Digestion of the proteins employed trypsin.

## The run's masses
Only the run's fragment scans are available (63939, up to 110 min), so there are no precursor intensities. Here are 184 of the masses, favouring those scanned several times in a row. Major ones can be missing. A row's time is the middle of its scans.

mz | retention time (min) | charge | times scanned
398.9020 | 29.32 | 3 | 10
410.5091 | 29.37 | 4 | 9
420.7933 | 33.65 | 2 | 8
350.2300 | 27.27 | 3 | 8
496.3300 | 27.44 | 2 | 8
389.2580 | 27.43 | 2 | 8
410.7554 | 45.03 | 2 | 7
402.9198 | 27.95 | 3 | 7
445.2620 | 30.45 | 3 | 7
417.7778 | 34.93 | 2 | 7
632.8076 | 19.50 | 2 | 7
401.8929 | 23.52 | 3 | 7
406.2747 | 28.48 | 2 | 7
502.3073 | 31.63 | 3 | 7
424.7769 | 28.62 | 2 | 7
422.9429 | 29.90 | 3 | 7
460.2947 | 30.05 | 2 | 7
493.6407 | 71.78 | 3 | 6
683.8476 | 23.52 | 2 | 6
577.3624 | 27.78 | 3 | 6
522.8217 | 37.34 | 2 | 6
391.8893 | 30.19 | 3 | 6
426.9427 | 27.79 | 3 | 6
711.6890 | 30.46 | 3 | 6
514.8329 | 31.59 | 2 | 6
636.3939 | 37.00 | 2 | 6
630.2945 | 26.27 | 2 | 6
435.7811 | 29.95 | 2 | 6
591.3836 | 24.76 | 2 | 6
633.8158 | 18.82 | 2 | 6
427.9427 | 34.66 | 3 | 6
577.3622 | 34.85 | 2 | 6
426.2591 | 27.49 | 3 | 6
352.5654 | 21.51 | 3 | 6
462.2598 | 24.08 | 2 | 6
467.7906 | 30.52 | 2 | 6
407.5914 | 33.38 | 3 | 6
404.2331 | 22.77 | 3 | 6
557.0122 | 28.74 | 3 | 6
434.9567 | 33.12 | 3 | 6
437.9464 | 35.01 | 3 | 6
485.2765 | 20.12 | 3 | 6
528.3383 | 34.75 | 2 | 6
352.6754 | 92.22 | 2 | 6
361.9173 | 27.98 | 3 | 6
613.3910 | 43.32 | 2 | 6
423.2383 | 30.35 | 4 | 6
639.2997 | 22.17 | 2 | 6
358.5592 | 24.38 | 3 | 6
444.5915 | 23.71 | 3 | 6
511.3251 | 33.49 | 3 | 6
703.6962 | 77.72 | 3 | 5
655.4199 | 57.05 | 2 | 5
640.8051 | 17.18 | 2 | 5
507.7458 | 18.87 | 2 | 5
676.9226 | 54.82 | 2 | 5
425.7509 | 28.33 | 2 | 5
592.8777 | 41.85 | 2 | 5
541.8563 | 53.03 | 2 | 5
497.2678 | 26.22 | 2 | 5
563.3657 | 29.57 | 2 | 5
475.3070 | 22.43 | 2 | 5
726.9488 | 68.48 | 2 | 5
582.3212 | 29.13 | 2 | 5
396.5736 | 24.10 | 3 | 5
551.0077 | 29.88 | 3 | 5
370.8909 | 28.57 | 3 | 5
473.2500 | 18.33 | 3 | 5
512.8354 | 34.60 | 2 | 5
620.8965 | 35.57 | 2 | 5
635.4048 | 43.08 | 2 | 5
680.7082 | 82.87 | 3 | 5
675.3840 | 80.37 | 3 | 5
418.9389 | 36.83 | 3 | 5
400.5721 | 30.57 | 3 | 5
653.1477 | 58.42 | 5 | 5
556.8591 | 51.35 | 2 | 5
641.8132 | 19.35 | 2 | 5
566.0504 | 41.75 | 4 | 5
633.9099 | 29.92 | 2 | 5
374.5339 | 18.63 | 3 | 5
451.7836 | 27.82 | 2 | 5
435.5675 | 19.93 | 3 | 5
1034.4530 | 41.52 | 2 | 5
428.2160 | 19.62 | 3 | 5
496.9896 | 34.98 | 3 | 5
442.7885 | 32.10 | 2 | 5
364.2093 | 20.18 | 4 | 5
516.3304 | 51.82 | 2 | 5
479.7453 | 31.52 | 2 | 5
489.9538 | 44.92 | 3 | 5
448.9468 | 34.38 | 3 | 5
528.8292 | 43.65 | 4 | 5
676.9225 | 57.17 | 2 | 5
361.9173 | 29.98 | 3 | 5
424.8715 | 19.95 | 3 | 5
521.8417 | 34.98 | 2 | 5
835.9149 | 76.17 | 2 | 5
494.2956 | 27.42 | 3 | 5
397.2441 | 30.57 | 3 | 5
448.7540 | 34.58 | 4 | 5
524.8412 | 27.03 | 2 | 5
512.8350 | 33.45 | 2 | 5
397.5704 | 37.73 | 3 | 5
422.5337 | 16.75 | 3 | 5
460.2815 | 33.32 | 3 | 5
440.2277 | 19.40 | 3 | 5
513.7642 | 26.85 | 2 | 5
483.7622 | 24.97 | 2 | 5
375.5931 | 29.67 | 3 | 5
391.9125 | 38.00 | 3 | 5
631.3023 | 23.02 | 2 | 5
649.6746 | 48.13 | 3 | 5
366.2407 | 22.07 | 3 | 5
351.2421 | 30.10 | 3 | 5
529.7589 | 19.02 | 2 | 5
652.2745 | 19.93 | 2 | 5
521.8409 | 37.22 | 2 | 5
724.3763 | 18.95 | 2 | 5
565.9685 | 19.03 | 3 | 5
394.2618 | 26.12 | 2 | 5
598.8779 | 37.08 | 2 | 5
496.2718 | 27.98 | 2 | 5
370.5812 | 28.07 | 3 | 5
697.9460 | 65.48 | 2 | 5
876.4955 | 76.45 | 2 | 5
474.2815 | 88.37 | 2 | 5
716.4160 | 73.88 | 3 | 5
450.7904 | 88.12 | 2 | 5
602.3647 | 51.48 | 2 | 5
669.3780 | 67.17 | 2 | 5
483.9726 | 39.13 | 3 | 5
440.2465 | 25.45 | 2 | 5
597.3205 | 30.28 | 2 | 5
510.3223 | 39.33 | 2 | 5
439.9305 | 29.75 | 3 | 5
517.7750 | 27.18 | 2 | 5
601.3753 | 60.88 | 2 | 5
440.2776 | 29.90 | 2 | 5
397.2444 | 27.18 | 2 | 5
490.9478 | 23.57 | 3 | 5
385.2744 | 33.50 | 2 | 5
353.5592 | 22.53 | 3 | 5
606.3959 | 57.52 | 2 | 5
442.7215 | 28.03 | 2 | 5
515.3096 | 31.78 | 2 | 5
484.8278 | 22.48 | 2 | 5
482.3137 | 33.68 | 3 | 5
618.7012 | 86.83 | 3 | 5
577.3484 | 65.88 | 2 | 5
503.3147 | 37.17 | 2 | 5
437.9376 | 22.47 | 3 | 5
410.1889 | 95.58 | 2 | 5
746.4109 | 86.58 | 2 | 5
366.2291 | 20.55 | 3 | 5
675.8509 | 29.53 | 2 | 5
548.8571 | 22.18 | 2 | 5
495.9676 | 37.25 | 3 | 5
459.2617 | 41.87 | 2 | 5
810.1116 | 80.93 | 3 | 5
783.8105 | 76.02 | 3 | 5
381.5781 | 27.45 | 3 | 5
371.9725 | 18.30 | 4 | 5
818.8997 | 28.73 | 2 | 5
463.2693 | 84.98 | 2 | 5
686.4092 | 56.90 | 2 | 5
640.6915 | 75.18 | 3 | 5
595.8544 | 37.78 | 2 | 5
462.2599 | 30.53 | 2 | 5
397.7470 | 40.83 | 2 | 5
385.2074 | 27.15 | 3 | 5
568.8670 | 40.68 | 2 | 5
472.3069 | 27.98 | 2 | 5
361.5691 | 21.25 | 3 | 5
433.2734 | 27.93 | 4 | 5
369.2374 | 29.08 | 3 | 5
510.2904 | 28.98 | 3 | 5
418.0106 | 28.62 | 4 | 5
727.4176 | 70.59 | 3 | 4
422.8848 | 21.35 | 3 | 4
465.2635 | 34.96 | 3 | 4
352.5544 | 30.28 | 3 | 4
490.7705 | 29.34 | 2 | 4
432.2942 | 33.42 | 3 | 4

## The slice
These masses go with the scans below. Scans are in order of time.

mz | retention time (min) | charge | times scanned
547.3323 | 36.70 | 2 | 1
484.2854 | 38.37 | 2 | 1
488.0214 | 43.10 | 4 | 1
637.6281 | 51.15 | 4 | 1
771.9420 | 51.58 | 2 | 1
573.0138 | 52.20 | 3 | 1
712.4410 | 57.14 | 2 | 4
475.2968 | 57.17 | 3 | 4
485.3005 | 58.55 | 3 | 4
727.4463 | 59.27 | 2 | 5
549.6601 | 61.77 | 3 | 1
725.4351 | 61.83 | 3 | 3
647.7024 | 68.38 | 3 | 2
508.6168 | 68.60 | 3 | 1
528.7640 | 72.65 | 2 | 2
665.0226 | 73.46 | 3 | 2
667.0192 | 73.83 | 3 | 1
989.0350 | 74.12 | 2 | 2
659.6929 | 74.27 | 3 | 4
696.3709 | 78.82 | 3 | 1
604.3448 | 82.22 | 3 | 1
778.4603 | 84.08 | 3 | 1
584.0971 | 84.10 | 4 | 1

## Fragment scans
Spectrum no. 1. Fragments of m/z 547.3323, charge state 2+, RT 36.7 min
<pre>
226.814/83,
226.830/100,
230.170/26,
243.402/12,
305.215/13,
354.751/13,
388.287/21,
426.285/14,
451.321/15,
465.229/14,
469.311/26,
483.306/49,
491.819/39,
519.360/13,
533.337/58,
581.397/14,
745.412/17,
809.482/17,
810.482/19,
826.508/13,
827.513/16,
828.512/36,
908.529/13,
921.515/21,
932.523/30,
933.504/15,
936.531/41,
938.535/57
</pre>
Assigned peaks: no assignments
Top hit: no reliable match

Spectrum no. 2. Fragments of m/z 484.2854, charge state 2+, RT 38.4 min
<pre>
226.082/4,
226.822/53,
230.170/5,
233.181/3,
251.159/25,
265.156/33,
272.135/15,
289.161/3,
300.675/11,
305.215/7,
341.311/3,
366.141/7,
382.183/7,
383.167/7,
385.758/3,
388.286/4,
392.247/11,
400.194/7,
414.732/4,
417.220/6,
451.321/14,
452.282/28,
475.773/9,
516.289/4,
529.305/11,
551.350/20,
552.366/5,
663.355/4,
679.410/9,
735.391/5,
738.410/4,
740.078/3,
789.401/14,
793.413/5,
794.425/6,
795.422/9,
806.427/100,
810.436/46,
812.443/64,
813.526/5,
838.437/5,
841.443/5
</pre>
Assigned peaks: no assignments
Top hit: no peptide assigned

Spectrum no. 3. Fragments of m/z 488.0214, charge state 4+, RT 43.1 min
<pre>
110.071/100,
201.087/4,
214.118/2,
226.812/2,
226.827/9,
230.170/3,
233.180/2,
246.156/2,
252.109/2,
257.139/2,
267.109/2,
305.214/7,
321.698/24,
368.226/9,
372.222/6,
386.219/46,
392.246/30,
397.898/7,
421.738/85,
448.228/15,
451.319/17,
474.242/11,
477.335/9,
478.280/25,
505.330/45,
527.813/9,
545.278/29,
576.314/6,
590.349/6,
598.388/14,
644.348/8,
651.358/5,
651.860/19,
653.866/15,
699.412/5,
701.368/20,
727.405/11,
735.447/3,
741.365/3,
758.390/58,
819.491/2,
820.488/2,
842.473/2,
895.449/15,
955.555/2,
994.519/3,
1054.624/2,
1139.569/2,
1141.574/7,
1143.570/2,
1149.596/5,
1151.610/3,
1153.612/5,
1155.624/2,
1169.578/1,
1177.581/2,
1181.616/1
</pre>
Assigned peaks:
- y2 +AR, 246.156
- y4 +NN, 474.242
- y5 +A, 545.278
- y6 +V, 644.348
- y7 +G, 701.368
- y8 +G, 758.390
- y9 +H, 895.449
- y9(2+), 448.228
- y10 +V, 994.519
- b1 +[TMTpro]-S, 392.246
- b2 +L, 505.330
- b3(2+) +H, 321.698
- b4(2+) +E, 386.219
- b5 +A, 842.473
- b5(2+), 421.738
- b6 +L, 955.555
- b6(2+), 478.280
- b7 +V, 1054.624
- b7(2+), 527.813
- b8(3+) +H, 397.898
- y8-17, 741.365
- a2, 477.335
- internal EA, 201.087
- internal GGV, 214.118
- internal HGG, 252.109
- internal HE, 267.109
- immonium H, 110.071
- cleaved tag, 305.214
Top hit: [TMTpro]-SLHEALVHGGVANNAR
Posterior probability: 99%

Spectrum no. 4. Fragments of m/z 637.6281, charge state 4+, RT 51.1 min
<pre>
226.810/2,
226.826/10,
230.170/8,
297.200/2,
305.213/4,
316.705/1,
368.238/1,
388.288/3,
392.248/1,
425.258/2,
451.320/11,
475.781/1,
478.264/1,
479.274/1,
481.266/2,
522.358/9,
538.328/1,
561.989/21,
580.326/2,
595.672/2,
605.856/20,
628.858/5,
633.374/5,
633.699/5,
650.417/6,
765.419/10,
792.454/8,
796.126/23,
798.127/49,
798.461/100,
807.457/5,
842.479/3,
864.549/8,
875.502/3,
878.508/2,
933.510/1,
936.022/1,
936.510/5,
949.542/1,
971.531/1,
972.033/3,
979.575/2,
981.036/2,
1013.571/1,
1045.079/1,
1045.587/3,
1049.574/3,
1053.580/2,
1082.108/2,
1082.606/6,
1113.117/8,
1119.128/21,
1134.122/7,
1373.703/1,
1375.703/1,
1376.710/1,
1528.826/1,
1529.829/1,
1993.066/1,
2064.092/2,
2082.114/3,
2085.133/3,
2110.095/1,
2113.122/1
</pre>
Assigned peaks:
- y1 +K[TMTpro], 451.320
- y2 +A, 522.358
- y3 +Q, 650.417
- y5 +TL, 864.549
- y6 +D, 979.575
- b1 +[TMTpro]-S, 392.248
- b2 +S, 479.274
- b3 +T, 580.326
- b5(2+) +LR, 425.258
- b10(2+), 842.479
- b10(3+), 561.989
- b11(3+) +T, 595.672
- b12(2+) +L, 949.542
- b12(3+), 633.374
- b13(2+) +Q, 1013.571
- b6-17(2+), 481.266
- cleaved tag, 305.213
Top hit: [TMTpro]-SSTLREASK[TMTpro]DTLQAK[TMTpro]
Posterior probability: 99%

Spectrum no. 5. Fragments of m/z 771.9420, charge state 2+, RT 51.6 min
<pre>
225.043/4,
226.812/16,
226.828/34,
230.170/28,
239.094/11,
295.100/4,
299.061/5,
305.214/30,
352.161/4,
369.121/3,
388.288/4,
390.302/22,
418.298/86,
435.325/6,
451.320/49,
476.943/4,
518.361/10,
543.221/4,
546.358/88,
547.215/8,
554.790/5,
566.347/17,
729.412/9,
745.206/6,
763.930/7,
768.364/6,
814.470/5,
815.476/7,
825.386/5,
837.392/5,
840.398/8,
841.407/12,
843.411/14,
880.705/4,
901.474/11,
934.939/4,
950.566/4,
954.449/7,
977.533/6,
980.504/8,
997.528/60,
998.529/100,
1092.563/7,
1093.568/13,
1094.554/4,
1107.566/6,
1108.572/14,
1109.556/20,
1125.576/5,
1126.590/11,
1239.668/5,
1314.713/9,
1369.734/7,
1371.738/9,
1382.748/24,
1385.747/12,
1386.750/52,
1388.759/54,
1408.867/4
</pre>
Assigned peaks:
- y1 +K[TMTpro], 451.320
- y2 +D, 566.347
- y3 +Y, 729.412
- y6 +PGN, 997.528
- y7 +Q, 1125.576
- b1 +[TMTpro]-L, 418.298
- b2 +Q, 546.358
- b5 +PGN, 814.470
- b6 +Y, 977.533
- b7 +D, 1092.563
- y6-17, 980.504
- y7-18, 1107.566
- a1, 390.302
- a2, 518.361
- internal PGNYD, 547.215
- cleaved tag, 305.214
Top hit: [TMTpro]-LQPGNYDK[TMTpro]
Posterior probability: 98%

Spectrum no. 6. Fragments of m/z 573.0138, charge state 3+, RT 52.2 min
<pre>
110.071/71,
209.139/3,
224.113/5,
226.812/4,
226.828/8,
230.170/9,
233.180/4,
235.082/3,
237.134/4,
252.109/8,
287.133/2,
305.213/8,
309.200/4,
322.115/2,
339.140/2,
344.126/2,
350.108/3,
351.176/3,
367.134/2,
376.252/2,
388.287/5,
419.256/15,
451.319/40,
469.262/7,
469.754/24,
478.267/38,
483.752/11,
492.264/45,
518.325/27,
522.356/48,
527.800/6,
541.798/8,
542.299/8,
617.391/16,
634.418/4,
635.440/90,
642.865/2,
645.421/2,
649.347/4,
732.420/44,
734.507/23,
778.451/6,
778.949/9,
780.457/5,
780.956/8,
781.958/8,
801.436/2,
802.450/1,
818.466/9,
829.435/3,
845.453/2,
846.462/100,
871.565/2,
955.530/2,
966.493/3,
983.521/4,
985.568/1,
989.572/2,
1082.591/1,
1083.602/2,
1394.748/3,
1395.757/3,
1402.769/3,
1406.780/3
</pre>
Assigned peaks:
- y1 +K[TMTpro], 451.319
- y2 +A, 522.356
- y3 +L, 635.440
- y4 +V, 734.507
- y5 +H, 871.565
- b1 +[TMTpro]-N, 419.256
- b2 +V, 518.325
- b3 +V, 617.391
- b4 +D, 732.420
- b5 +N, 846.462
- b6 +H, 983.521
- b6(2+), 492.264
- b7 +V, 1082.591
- b7(2+), 541.798
- y7-17, 1083.602
- b5-17, 829.435
- b6-17, 966.493
- b6-17(2+), 483.752
- a5, 818.466
- a6, 955.530
- internal HV-28, 209.139
- internal NH-28, 224.113
- internal HV, 237.134
- internal NH, 252.109
- internal NHV, 351.176
- internal DNH, 367.134
- immonium H, 110.071
- cleaved tag, 305.213
- b7(2+) isotope, 542.299
Top hit: [TMTpro]-NVVDNHVLAK[TMTpro]
Posterior probability: 99%

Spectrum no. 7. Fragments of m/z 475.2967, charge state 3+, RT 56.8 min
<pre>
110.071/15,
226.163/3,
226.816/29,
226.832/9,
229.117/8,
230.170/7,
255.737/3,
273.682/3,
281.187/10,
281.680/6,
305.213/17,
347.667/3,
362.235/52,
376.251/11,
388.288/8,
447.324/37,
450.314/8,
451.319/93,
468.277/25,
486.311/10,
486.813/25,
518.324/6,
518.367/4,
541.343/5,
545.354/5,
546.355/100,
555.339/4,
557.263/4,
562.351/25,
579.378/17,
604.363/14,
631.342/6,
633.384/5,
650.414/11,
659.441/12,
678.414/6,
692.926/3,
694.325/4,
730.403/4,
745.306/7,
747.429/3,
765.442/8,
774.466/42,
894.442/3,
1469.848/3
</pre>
Assigned peaks:
- y1 +K[TMTpro], 451.319
- y1(2+), 226.163
- y2 +Q, 579.378
- y3 +A, 650.414
- y4 +D, 765.442
- b1 +[TMTpro]-G, 362.235
- b3 +IA, 546.355
- b4 +L, 659.441
- b5 +D, 774.466
- y2-17, 562.351
- y2-17(2+), 281.680
- y3-17, 633.384
- y4-18, 747.429
- a2, 447.324
- internal LD, 229.117
- cleaved tag, 305.213
Top hit: [TMTpro]-GIALDAQK[TMTpro]
Posterior probability: 99%

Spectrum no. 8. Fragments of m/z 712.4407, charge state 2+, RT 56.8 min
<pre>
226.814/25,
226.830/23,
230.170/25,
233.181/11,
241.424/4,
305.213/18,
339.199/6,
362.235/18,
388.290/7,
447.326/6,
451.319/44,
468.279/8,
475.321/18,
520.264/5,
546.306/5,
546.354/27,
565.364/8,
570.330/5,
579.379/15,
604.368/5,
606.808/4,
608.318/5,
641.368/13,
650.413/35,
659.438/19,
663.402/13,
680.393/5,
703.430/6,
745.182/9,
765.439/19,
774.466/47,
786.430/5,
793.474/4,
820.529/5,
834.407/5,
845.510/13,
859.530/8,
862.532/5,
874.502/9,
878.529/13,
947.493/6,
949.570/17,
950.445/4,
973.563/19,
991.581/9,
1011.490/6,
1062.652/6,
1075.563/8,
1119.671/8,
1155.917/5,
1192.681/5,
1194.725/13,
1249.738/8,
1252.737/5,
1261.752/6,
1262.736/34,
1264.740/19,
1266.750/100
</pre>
Same neutral mass as scan 7, at another charge and at about the same time. The peaks in common include that scan's b1, b3, b4, b5, y1, y2, y3 and y4.
Assigned peaks:
- y1 +K[TMTpro], 451.319
- y2 +Q, 579.379
- y3 +A, 650.413
- y4 +D, 765.439
- y5 +L, 878.529
- y6 +A, 949.570
- y7 +I, 1062.652
- b1 +[TMTpro]-G, 362.235
- b2 +I, 475.321
- b3 +A, 546.354
- b4 +L, 659.438
- b5 +D, 774.466
- b6 +A, 845.510
- b7 +Q, 973.563
- a2, 447.326
- precursor-18(2+), 703.430
- cleaved tag, 305.213
Top hit: [TMTpro]-GIALDAQK[TMTpro]
Posterior probability: 99%

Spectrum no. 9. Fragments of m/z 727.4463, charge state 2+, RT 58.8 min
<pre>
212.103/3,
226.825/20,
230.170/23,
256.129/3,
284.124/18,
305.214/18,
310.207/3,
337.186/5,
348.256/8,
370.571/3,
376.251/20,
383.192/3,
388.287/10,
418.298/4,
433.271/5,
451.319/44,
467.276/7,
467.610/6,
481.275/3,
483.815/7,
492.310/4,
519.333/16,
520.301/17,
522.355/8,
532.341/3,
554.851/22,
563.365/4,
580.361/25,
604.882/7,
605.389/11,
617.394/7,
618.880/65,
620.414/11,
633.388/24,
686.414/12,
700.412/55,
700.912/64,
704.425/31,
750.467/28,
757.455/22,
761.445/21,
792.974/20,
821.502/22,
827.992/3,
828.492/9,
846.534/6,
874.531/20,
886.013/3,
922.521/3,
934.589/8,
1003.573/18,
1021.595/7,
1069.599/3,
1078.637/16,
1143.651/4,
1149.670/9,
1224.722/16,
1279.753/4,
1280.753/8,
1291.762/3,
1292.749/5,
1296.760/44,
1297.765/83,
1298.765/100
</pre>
Assigned peaks:
- y1 +K[TMTpro], 451.319
- y2 +E, 580.361
- y4 +GI, 750.467
- y5 +A, 821.502
- y6 +L, 934.589
- y8 +GS, 1078.637
- b1 +[TMTpro]-A, 376.251
- b2 +G, 433.271
- b3 +S, 520.301
- b4 +L, 633.388
- b5 +A, 704.425
- b6 +G, 761.445
- b7 +I, 874.531
- b8 +E, 1003.573
- b5-18, 686.414
- a1, 348.256
- a3, 492.310
- a4, 605.389
- a7, 846.534
- cleaved tag, 305.214
Top hit: [TMTpro]-AGSLAGIEK[TMTpro]
Posterior probability: 99%

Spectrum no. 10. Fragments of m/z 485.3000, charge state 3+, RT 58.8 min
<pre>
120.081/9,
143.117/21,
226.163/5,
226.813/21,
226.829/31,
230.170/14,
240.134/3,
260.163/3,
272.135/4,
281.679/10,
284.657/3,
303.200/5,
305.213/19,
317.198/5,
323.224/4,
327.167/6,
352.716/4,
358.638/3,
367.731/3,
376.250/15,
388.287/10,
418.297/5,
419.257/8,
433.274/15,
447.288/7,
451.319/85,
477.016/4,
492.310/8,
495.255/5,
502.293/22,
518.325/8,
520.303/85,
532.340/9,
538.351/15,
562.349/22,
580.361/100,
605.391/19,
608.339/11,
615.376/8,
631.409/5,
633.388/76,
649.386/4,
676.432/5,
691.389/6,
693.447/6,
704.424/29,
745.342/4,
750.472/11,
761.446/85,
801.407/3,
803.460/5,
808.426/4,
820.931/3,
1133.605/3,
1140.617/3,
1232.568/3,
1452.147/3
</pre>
The same neutral mass as scan 9, in a different charge state and at about the same time. Shared peaks include that scan's b2, b3, b4, b5, b6, y1, y2 and y4.
Assigned peaks:
- y1 +K[TMTpro], 451.319
- y1(2+), 226.163
- y2 +E, 580.361
- y3 +I, 693.447
- y4 +G, 750.472
- b1 +[TMTpro]-A, 376.250
- b2 +G, 433.274
- b3 +S, 520.303
- b4 +L, 633.388
- b5 +A, 704.424
- b6 +G, 761.446
- y2-18, 562.349
- y2-18(2+), 281.679
- b3-18, 502.293
- b4-18, 615.376
- a3, 492.310
- a4, 605.391
- a5, 676.432
- cleaved tag, 305.213
Top hit: [TMTpro]-AGSLAGIEK[TMTpro]
Posterior probability: 99%

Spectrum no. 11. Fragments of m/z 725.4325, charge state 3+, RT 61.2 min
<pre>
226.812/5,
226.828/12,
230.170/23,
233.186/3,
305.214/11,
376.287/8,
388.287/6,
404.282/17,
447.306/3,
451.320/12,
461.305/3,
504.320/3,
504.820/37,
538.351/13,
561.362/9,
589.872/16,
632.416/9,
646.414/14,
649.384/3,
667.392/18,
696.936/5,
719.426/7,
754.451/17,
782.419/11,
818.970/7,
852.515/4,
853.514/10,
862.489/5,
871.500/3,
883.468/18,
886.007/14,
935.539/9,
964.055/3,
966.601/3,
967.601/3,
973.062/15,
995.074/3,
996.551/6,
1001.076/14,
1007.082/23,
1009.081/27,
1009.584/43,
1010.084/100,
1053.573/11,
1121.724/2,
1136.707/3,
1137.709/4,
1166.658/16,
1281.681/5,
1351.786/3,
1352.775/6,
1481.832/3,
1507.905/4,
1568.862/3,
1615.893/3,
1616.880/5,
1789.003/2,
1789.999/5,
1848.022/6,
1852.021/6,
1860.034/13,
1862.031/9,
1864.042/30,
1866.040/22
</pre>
Assigned peaks:
- y1 +K[TMTpro], 451.320
- y2 +S, 538.351
- y3 +E, 667.392
- y4 +D, 782.419
- y5 +T, 883.468
- y6 +L, 996.551
- y7 +G, 1053.573
- y8 +L, 1166.658
- y9 +D, 1281.681
- y11(2+) +GK[TMTpro], 886.007
- b1 +[TMTpro]-V, 404.282
- b2 +G, 461.305
- b3(2+) +K[TMTpro], 447.306
- b4(2+) +D, 504.820
- b5 +L, 1121.724
- b5(2+), 561.362
- b6(2+) +G, 589.872
- b7(2+) +L, 646.414
- b8(2+) +T, 696.936
- b9 +D, 1507.905
- b9(2+), 754.451
- b10(2+) +E, 818.970
- b11(2+) +S, 862.489
- y3-18, 649.384
- a1, 376.287
- precursor-18(3+), 719.426
- cleaved tag, 305.214
Top hit: [TMTpro]-VGK[TMTpro]DLGLTDESK[TMTpro]
Posterior probability: 99%

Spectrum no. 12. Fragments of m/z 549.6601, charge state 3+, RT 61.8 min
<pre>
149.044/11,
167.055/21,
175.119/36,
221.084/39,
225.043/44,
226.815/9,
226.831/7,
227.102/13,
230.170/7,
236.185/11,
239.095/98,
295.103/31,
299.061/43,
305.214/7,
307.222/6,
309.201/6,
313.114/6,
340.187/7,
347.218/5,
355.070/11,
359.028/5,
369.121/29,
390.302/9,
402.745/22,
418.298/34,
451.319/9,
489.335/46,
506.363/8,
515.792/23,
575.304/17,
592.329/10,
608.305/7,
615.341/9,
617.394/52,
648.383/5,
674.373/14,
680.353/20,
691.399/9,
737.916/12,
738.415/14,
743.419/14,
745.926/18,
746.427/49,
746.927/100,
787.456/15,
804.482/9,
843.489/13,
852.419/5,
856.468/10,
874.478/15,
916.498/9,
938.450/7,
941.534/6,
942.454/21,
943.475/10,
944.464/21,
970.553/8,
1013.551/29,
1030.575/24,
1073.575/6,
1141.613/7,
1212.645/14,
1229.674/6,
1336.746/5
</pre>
Assigned peaks:
- y1 +R, 175.119
- y4 +NFR, 592.329
- y5 +V, 691.399
- y6 +L, 804.482
- y6(2+), 402.745
- y8 +PE, 1030.575
- y8(2+), 515.792
- y10 +AQ, 1229.674
- y10(2+), 615.341
- b1 +[TMTpro]-I, 418.298
- b2 +A, 489.335
- b3 +Q, 617.394
- b5 +PE, 843.489
- y4-17, 575.304
- y5-17, 674.373
- y6-17, 787.456
- y7-17, 916.498
- y8-17, 1013.551
- y9-17, 1141.613
- y10-17, 1212.645
- a1, 390.302
- internal PEL, 340.187
- cleaved tag, 305.214
Top hit: [TMTpro]-IAQPELVNFRR
Posterior probability: 99%

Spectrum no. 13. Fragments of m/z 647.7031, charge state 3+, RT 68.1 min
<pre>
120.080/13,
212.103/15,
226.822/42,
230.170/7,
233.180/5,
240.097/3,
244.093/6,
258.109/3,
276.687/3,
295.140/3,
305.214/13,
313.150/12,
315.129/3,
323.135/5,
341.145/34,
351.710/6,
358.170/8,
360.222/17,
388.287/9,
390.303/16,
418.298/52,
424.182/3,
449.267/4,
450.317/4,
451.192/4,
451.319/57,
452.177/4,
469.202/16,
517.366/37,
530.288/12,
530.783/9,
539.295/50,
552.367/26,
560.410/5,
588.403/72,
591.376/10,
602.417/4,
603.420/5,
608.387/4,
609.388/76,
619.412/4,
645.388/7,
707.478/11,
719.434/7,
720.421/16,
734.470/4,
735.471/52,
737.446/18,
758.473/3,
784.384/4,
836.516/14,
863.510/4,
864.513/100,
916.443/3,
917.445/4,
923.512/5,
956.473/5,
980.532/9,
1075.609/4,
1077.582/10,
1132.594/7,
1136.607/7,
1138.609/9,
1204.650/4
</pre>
Assigned peaks:
- y1 +K[TMTpro], 451.319
- y2 +T, 552.367
- y2(2+), 276.687
- y3 +G, 609.388
- y4 +Q, 737.446
- y6 +GE, 923.512
- y7 +G, 980.532
- y8 +P, 1077.582
- y8(2+), 539.295
- b1 +[TMTpro]-I, 418.298
- b2 +V, 517.366
- b3 +A, 588.403
- b4 +F, 735.471
- b5 +E, 864.513
- b8 +PGG, 1075.609
- b9 +E, 1204.650
- y3-18, 591.376
- y4-18, 719.434
- y4-17, 720.421
- y4-18(2+), 360.222
- y8-18(2+), 530.288
- y8-17(2+), 530.783
- a1, 390.303
- a3, 560.410
- a4, 707.478
- a5, 836.516
- internal PGG, 212.103
- internal EQ-18, 240.097
- internal GGE, 244.093
- internal EQ, 258.109
- internal GEQ, 315.129
- internal EPGG, 341.145
- internal PGGEQ, 469.202
- immonium F, 120.080
- cleaved tag, 305.214
Top hit: [TMTpro]-IVAFEPGGEQGTK[TMTpro]
Posterior probability: 99%

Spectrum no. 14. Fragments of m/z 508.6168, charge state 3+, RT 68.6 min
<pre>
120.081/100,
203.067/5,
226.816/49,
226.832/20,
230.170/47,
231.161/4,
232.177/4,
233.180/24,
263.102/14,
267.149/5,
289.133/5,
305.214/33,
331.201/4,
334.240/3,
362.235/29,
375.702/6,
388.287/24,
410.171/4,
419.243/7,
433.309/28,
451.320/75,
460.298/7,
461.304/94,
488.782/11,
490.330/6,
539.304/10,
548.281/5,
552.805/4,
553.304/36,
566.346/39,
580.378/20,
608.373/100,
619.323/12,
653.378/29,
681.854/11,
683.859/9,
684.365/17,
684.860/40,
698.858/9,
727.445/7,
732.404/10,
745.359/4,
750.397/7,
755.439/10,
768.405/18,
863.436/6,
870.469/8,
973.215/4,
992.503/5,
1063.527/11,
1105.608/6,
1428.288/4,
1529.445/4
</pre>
Assigned peaks:
- y3 +LMR, 419.243
- y4 +E, 548.281
- y5 +A, 619.323
- y6 +L, 732.404
- y7 +M, 863.436
- y8 +E, 992.503
- y9 +A, 1063.527
- b1(2+) +[TMTpro]-R, 231.161
- b3(2+) +AE, 331.201
- b6(2+) +MLA, 488.782
- b7 +E, 1105.608
- b7(2+), 553.304
- y2-17, 289.133
- cleaved tag, 305.214
Top hit: [TMTpro]-RAEMLAELMR
Posterior probability: 90%

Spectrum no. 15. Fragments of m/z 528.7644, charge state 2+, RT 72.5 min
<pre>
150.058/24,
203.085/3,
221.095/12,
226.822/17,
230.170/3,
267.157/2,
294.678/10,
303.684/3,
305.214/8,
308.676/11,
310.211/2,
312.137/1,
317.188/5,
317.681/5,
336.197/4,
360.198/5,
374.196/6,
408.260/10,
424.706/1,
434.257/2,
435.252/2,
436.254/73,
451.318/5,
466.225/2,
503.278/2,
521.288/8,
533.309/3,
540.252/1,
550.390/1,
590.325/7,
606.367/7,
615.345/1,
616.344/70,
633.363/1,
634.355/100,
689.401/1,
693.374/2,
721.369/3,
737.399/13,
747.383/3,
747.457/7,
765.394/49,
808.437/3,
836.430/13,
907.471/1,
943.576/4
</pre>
Assigned peaks:
- y1 +M, 150.058
- y2 +A, 221.095
- b1 +[TMTpro]-M, 436.254
- b2 +P, 533.309
- b3 +T, 634.355
- b4 +M, 765.394
- b5 +A, 836.430
- b6 +A, 907.471
- y2-18, 203.085
- b3-18, 616.344
- b4-18, 747.383
- a1, 408.260
- a4, 737.399
- a5, 808.437
- cleaved tag, 305.214
Top hit: [TMTpro]-MPTMAAM
Posterior probability: 99%

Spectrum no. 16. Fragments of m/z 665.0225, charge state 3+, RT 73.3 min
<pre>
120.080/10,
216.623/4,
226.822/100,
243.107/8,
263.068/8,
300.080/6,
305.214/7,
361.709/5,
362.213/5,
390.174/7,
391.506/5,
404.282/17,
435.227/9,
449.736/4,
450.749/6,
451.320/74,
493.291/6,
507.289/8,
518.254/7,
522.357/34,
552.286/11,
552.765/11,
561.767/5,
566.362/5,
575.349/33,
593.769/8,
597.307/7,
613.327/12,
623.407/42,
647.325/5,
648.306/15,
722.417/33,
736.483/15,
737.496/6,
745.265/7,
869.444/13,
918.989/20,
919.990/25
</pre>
Assigned peaks:
- y1 +K[TMTpro], 451.320
- y2 +A, 522.357
- y3 +T, 623.407
- y4 +I, 736.483
- b1 +[TMTpro]-V, 404.282
- b3 +GN, 575.349
- b4 +F, 722.417
- b5 +M[Oxidation], 869.444
- internal M[Oxidation]D, 263.068
- immonium F, 120.080
- cleaved tag, 305.214
Top hit: [TMTpro]-VGNFM[Oxidation]DDSAITAK[TMTpro]
Posterior probability: 99%

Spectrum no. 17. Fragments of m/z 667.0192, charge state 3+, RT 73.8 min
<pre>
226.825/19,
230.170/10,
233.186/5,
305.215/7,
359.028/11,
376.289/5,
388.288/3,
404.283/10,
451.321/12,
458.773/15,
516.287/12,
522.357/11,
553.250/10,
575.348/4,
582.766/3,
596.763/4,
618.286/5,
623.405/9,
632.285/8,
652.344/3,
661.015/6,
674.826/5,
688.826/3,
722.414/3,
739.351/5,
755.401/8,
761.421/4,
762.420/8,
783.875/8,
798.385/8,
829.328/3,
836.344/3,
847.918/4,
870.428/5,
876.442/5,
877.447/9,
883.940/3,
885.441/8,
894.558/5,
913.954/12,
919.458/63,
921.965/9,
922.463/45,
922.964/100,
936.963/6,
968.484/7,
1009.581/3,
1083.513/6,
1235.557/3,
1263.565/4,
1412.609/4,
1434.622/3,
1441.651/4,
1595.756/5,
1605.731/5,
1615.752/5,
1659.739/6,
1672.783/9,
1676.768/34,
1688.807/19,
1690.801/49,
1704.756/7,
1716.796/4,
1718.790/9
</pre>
Assigned peaks:
- y1 +K[TMTpro], 451.321
- y2 +A, 522.357
- y3 +T, 623.405
- y6 +SAI, 894.558
- y7(2+) +D[Cation:Na], 516.287
- y12, 1595.756
- y12(2+), 798.385
- b1 +[TMTpro]-V, 404.283
- b3 +GN, 575.348
- b4 +F, 722.414
- b6 +MD, 968.484
- b9 +D[Cation:Na]SA, 1263.565
- a1, 376.289
- precursor-18(3+), 661.015
- cleaved tag, 305.215
Top hit: [TMTpro]-VGNFMDDSAITAK[TMTpro] with a sodium ion in place of a proton (+21.982 Da) (unlocalised)
Posterior probability: 40%

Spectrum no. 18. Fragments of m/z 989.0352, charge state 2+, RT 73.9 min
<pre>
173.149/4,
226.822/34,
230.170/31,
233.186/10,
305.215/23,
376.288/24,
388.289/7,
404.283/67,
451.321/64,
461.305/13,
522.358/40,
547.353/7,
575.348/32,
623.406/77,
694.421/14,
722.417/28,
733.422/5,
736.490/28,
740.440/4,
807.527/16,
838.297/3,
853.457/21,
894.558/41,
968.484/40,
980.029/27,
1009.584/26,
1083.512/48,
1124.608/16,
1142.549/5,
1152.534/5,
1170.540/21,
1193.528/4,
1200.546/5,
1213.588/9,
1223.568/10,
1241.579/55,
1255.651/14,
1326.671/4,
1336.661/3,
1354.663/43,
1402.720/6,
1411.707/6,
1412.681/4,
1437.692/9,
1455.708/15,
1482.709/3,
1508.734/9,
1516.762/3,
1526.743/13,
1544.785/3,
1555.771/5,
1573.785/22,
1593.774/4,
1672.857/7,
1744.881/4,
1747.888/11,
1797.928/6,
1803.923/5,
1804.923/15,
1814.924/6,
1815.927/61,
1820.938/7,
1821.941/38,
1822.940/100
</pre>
Relative to scan 16, the neutral mass is about 15.99 Da lighter. Shared peaks include scan 16's b1, b3, b4, y1, y2, y3 and y4. Moved by the same mass: that scan's b5 to 853.457.
Assigned peaks:
- y1 +K[TMTpro], 451.321
- y2 +A, 522.358
- y3 +T, 623.406
- y4 +I, 736.490
- y5 +A, 807.527
- y6 +S, 894.558
- y7 +D, 1009.584
- y8 +D, 1124.608
- y9 +M, 1255.651
- y10 +F, 1402.720
- y11 +N, 1516.762
- y12 +G, 1573.785
- b1 +[TMTpro]-V, 404.283
- b2 +G, 461.305
- b3 +N, 575.348
- b4 +F, 722.417
- b5 +M, 853.457
- b6 +D, 968.484
- b7 +D, 1083.512
- b8 +S, 1170.540
- b9 +A, 1241.579
- b10 +I, 1354.663
- b11 +T, 1455.708
- b12 +A, 1526.743
- y12-18, 1555.771
- b8-18, 1152.534
- b9-18, 1223.568
- b10-18, 1336.661
- b11-18, 1437.692
- b12-18, 1508.734
- a1, 376.288
- a3, 547.353
- a4, 694.421
- a8, 1142.549
- a9, 1213.588
- a10, 1326.671
- precursor-18(2+), 980.029
- cleaved tag, 305.215
Top hit: [TMTpro]-VGNFMDDSAITAK[TMTpro]
Posterior probability: 99%

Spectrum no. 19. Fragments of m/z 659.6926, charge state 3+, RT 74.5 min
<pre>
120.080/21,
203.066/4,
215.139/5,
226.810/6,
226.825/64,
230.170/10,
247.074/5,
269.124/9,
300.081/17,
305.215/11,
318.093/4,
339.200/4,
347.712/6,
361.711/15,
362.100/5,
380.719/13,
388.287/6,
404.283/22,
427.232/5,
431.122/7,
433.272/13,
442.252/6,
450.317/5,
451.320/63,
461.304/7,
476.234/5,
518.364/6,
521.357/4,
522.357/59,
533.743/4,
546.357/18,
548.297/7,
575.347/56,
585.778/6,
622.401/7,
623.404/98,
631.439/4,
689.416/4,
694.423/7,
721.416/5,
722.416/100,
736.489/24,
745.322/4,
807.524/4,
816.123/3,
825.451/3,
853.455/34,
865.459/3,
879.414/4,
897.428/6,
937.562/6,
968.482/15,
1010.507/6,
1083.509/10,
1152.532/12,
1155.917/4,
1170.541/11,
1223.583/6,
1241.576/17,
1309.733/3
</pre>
The same neutral mass as scan 18, at another charge. The peaks in common include that scan's b7, b8, b9, y1, y2, y3, y4 and y5.
Assigned peaks:
- y1 +K[TMTpro], 451.320
- y2 +A, 522.357
- y3 +T, 623.404
- y4 +I, 736.489
- y5 +A, 807.524
- b1 +[TMTpro]-V, 404.283
- b2 +G, 461.304
- b3 +N, 575.347
- b4 +F, 722.416
- b5 +M, 853.455
- b6 +D, 968.482
- b7 +D, 1083.509
- b8 +S, 1170.541
- b9 +A, 1241.576
- b8-18, 1152.532
- a4, 694.423
- internal DS, 203.066
- internal IT, 215.139
- internal MD, 247.074
- internal DDS-18, 300.081
- internal DDS, 318.093
- internal MDD, 362.100
- immonium F, 120.080
- cleaved tag, 305.215
Top hit: [TMTpro]-VGNFMDDSAITAK[TMTpro]
Posterior probability: 99%

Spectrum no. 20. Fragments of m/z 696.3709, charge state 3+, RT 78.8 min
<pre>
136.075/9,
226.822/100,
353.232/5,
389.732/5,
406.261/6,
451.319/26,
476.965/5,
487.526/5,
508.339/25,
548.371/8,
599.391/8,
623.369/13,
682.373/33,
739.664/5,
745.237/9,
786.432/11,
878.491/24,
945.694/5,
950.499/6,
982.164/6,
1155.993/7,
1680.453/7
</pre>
Assigned peaks:
- y1 +K[TMTpro], 451.319
- y2 +G, 508.339
- y3 +D, 623.369
- y4 +Y, 786.432
- b1 +[TMTpro]-T, 406.261
- b3 +FE, 682.373
- b5 +PV, 878.491
- immonium Y, 136.075
Top hit: [TMTpro]-TFEPVIM[Oxidation]YYDGK[TMTpro]
Posterior probability: 99%

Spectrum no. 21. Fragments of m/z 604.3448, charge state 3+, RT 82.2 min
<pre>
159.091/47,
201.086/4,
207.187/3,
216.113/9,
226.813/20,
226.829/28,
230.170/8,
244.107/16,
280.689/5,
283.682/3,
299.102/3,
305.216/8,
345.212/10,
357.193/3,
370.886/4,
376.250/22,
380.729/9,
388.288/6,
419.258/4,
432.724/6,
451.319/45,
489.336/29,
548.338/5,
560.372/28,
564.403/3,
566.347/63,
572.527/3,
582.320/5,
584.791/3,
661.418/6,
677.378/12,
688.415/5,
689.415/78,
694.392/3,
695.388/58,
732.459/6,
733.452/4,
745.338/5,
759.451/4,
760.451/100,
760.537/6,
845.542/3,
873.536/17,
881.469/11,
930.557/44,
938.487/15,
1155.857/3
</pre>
Assigned peaks:
- y1 +K[TMTpro], 451.319
- y2 +D, 566.347
- y3 +E, 695.388
- y4 +W, 881.469
- y5 +G, 938.487
- b1 +[TMTpro]-A, 376.250
- b2 +I, 489.336
- b3 +A, 560.372
- b4 +E, 689.415
- b5 +A, 760.451
- b6 +L, 873.536
- b7 +G, 930.557
- y2-18, 548.338
- y3-18, 677.378
- y4-17(2+), 432.724
- a4, 661.418
- a5, 732.459
- a6, 845.542
- internal AE, 201.086
- internal GW-28, 216.113
- internal GW, 244.107
- internal LGW, 357.193
- immonium W, 159.091
- cleaved tag, 305.216
Top hit: [TMTpro]-AIAEALGWEDK[TMTpro]
Posterior probability: 99%

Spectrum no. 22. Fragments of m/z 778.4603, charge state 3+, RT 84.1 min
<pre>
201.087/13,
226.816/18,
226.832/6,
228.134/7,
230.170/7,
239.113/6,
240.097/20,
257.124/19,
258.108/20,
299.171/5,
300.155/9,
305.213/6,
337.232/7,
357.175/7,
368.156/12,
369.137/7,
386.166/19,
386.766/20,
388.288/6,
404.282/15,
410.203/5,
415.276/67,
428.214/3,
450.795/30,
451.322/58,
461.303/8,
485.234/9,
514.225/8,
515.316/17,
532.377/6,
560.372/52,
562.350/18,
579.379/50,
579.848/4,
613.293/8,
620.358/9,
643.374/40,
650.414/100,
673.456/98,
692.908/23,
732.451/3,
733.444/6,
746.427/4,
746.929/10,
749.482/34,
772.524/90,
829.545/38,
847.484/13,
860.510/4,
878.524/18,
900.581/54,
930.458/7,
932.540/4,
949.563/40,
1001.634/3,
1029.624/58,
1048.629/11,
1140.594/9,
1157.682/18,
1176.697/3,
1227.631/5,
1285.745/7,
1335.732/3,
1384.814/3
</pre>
Assigned peaks:
- y1 +K[TMTpro], 451.322
- y2 +Q, 579.379
- y3 +A, 650.414
- y4 +V, 749.482
- y5 +E, 878.524
- y6 +A, 949.563
- y7 +V, 1048.629
- y8 +Q, 1176.697
- b1 +[TMTpro]-V, 404.282
- b2 +G, 461.303
- b3 +V, 560.372
- b4 +I, 673.456
- b5 +V, 772.524
- b6 +G, 829.545
- b7 +A, 900.581
- b8 +E, 1029.624
- b9 +Q, 1157.682
- b10 +Q, 1285.745
- b11 +V, 1384.814
- y2-17, 562.350
- y4-17, 732.451
- y5-18, 860.510
- y6-17, 932.540
- y8-18(2+), 579.848
- a3, 532.377
- a8, 1001.634
- internal AE, 201.087
- internal QV, 228.134
- internal EQ-18, 240.097
- internal QQ, 257.124
- internal EQ, 258.108
- internal QVA, 299.171
- internal VAE, 300.155
- internal VGAE, 357.175
- internal EQQ-18, 368.156
- internal EQQ, 386.166
- internal QVAE, 428.214
- internal EQQV, 485.234
- cleaved tag, 305.213
Top hit: [TMTpro]-VGVIVGAEQQVAEVAQK[TMTpro]
Posterior probability: 99%

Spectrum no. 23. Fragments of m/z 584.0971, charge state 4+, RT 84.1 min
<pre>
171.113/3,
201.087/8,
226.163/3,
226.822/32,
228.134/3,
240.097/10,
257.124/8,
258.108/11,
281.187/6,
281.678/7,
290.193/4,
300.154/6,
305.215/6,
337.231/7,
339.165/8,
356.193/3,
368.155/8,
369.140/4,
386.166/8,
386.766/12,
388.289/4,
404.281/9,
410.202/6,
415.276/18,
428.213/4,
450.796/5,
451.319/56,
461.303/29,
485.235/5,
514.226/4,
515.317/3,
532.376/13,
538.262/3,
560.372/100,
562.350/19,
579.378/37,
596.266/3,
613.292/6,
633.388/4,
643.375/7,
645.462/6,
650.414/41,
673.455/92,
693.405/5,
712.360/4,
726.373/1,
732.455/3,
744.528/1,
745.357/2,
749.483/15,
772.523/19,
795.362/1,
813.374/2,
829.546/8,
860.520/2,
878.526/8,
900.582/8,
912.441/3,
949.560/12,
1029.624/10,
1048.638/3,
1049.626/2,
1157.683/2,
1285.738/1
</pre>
The same neutral mass as scan 22, at another charge and at about the same time. Shared peaks include scan 22's b10, y1, y2, y3, y4, y5, y6 and y7.
Assigned peaks:
- y1 +K[TMTpro], 451.319
- y1(2+), 226.163
- y2 +Q, 579.378
- y2(2+), 290.193
- y3 +A, 650.414
- y4 +V, 749.483
- y5 +E, 878.526
- y6 +A, 949.560
- y7 +V, 1048.638
- b1 +[TMTpro]-V, 404.281
- b2 +G, 461.303
- b3 +V, 560.372
- b4 +I, 673.455
- b5 +V, 772.523
- b6 +G, 829.546
- b7 +A, 900.582
- b8 +E, 1029.624
- b9 +Q, 1157.683
- b10 +Q, 1285.738
- y2-17, 562.350
- y2-17(2+), 281.678
- y3-17, 633.388
- y4-17, 732.455
- y5-18, 860.520
- a3, 532.376
- a4, 645.462
- a5, 744.528
- internal VA, 171.113
- internal AE, 201.087
- internal QV, 228.134
- internal EQ-18, 240.097
- internal QQ, 257.124
- internal EQ, 258.108
- internal VAE, 300.154
- internal QQV, 356.193
- internal EQQ-18, 368.155
- internal EQQ, 386.166
- internal QVAE, 428.213
- internal EQQV, 485.235
- cleaved tag, 305.215
Top hit: [TMTpro]-VGVIVGAEQQVAEVAQK[TMTpro]
Posterior probability: 99%

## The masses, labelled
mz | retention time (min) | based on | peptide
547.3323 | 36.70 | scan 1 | unknown
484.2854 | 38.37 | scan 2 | unknown
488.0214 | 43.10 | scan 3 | [TMTpro]-SLHEALVHGGVANNAR
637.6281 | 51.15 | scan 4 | [TMTpro]-SSTLREASK[TMTpro]DTLQAK[TMTpro]
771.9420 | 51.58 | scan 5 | [TMTpro]-LQPGNYDK[TMTpro]
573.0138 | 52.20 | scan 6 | [TMTpro]-NVVDNHVLAK[TMTpro]
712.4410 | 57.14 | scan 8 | [TMTpro]-GIALDAQK[TMTpro]
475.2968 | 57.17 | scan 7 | [TMTpro]-GIALDAQK[TMTpro]
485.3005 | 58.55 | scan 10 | [TMTpro]-AGSLAGIEK[TMTpro]
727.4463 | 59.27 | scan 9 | [TMTpro]-AGSLAGIEK[TMTpro]
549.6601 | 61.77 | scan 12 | [TMTpro]-IAQPELVNFRR
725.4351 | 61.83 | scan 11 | [TMTpro]-VGK[TMTpro]DLGLTDESK[TMTpro]
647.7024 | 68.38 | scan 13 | [TMTpro]-IVAFEPGGEQGTK[TMTpro]
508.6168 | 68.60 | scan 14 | [TMTpro]-RAEMLAELMR
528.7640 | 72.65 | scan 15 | [TMTpro]-MPTMAAM
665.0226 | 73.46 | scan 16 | [TMTpro]-VGNFM[Oxidation]DDSAITAK[TMTpro]
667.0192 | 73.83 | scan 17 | [TMTpro]-VGNFMDDSAITAK[TMTpro] and a sodium ion in place of a proton (+21.982 Da), position not fixed by the fragments (only a guess)
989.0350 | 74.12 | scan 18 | [TMTpro]-VGNFMDDSAITAK[TMTpro]
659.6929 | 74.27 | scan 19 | [TMTpro]-VGNFMDDSAITAK[TMTpro]
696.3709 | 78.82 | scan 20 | [TMTpro]-TFEPVIM[Oxidation]YYDGK[TMTpro]
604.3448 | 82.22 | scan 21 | [TMTpro]-AIAEALGWEDK[TMTpro]
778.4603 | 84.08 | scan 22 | [TMTpro]-VGVIVGAEQQVAEVAQK[TMTpro]
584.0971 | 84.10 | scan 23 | [TMTpro]-VGVIVGAEQQVAEVAQK[TMTpro]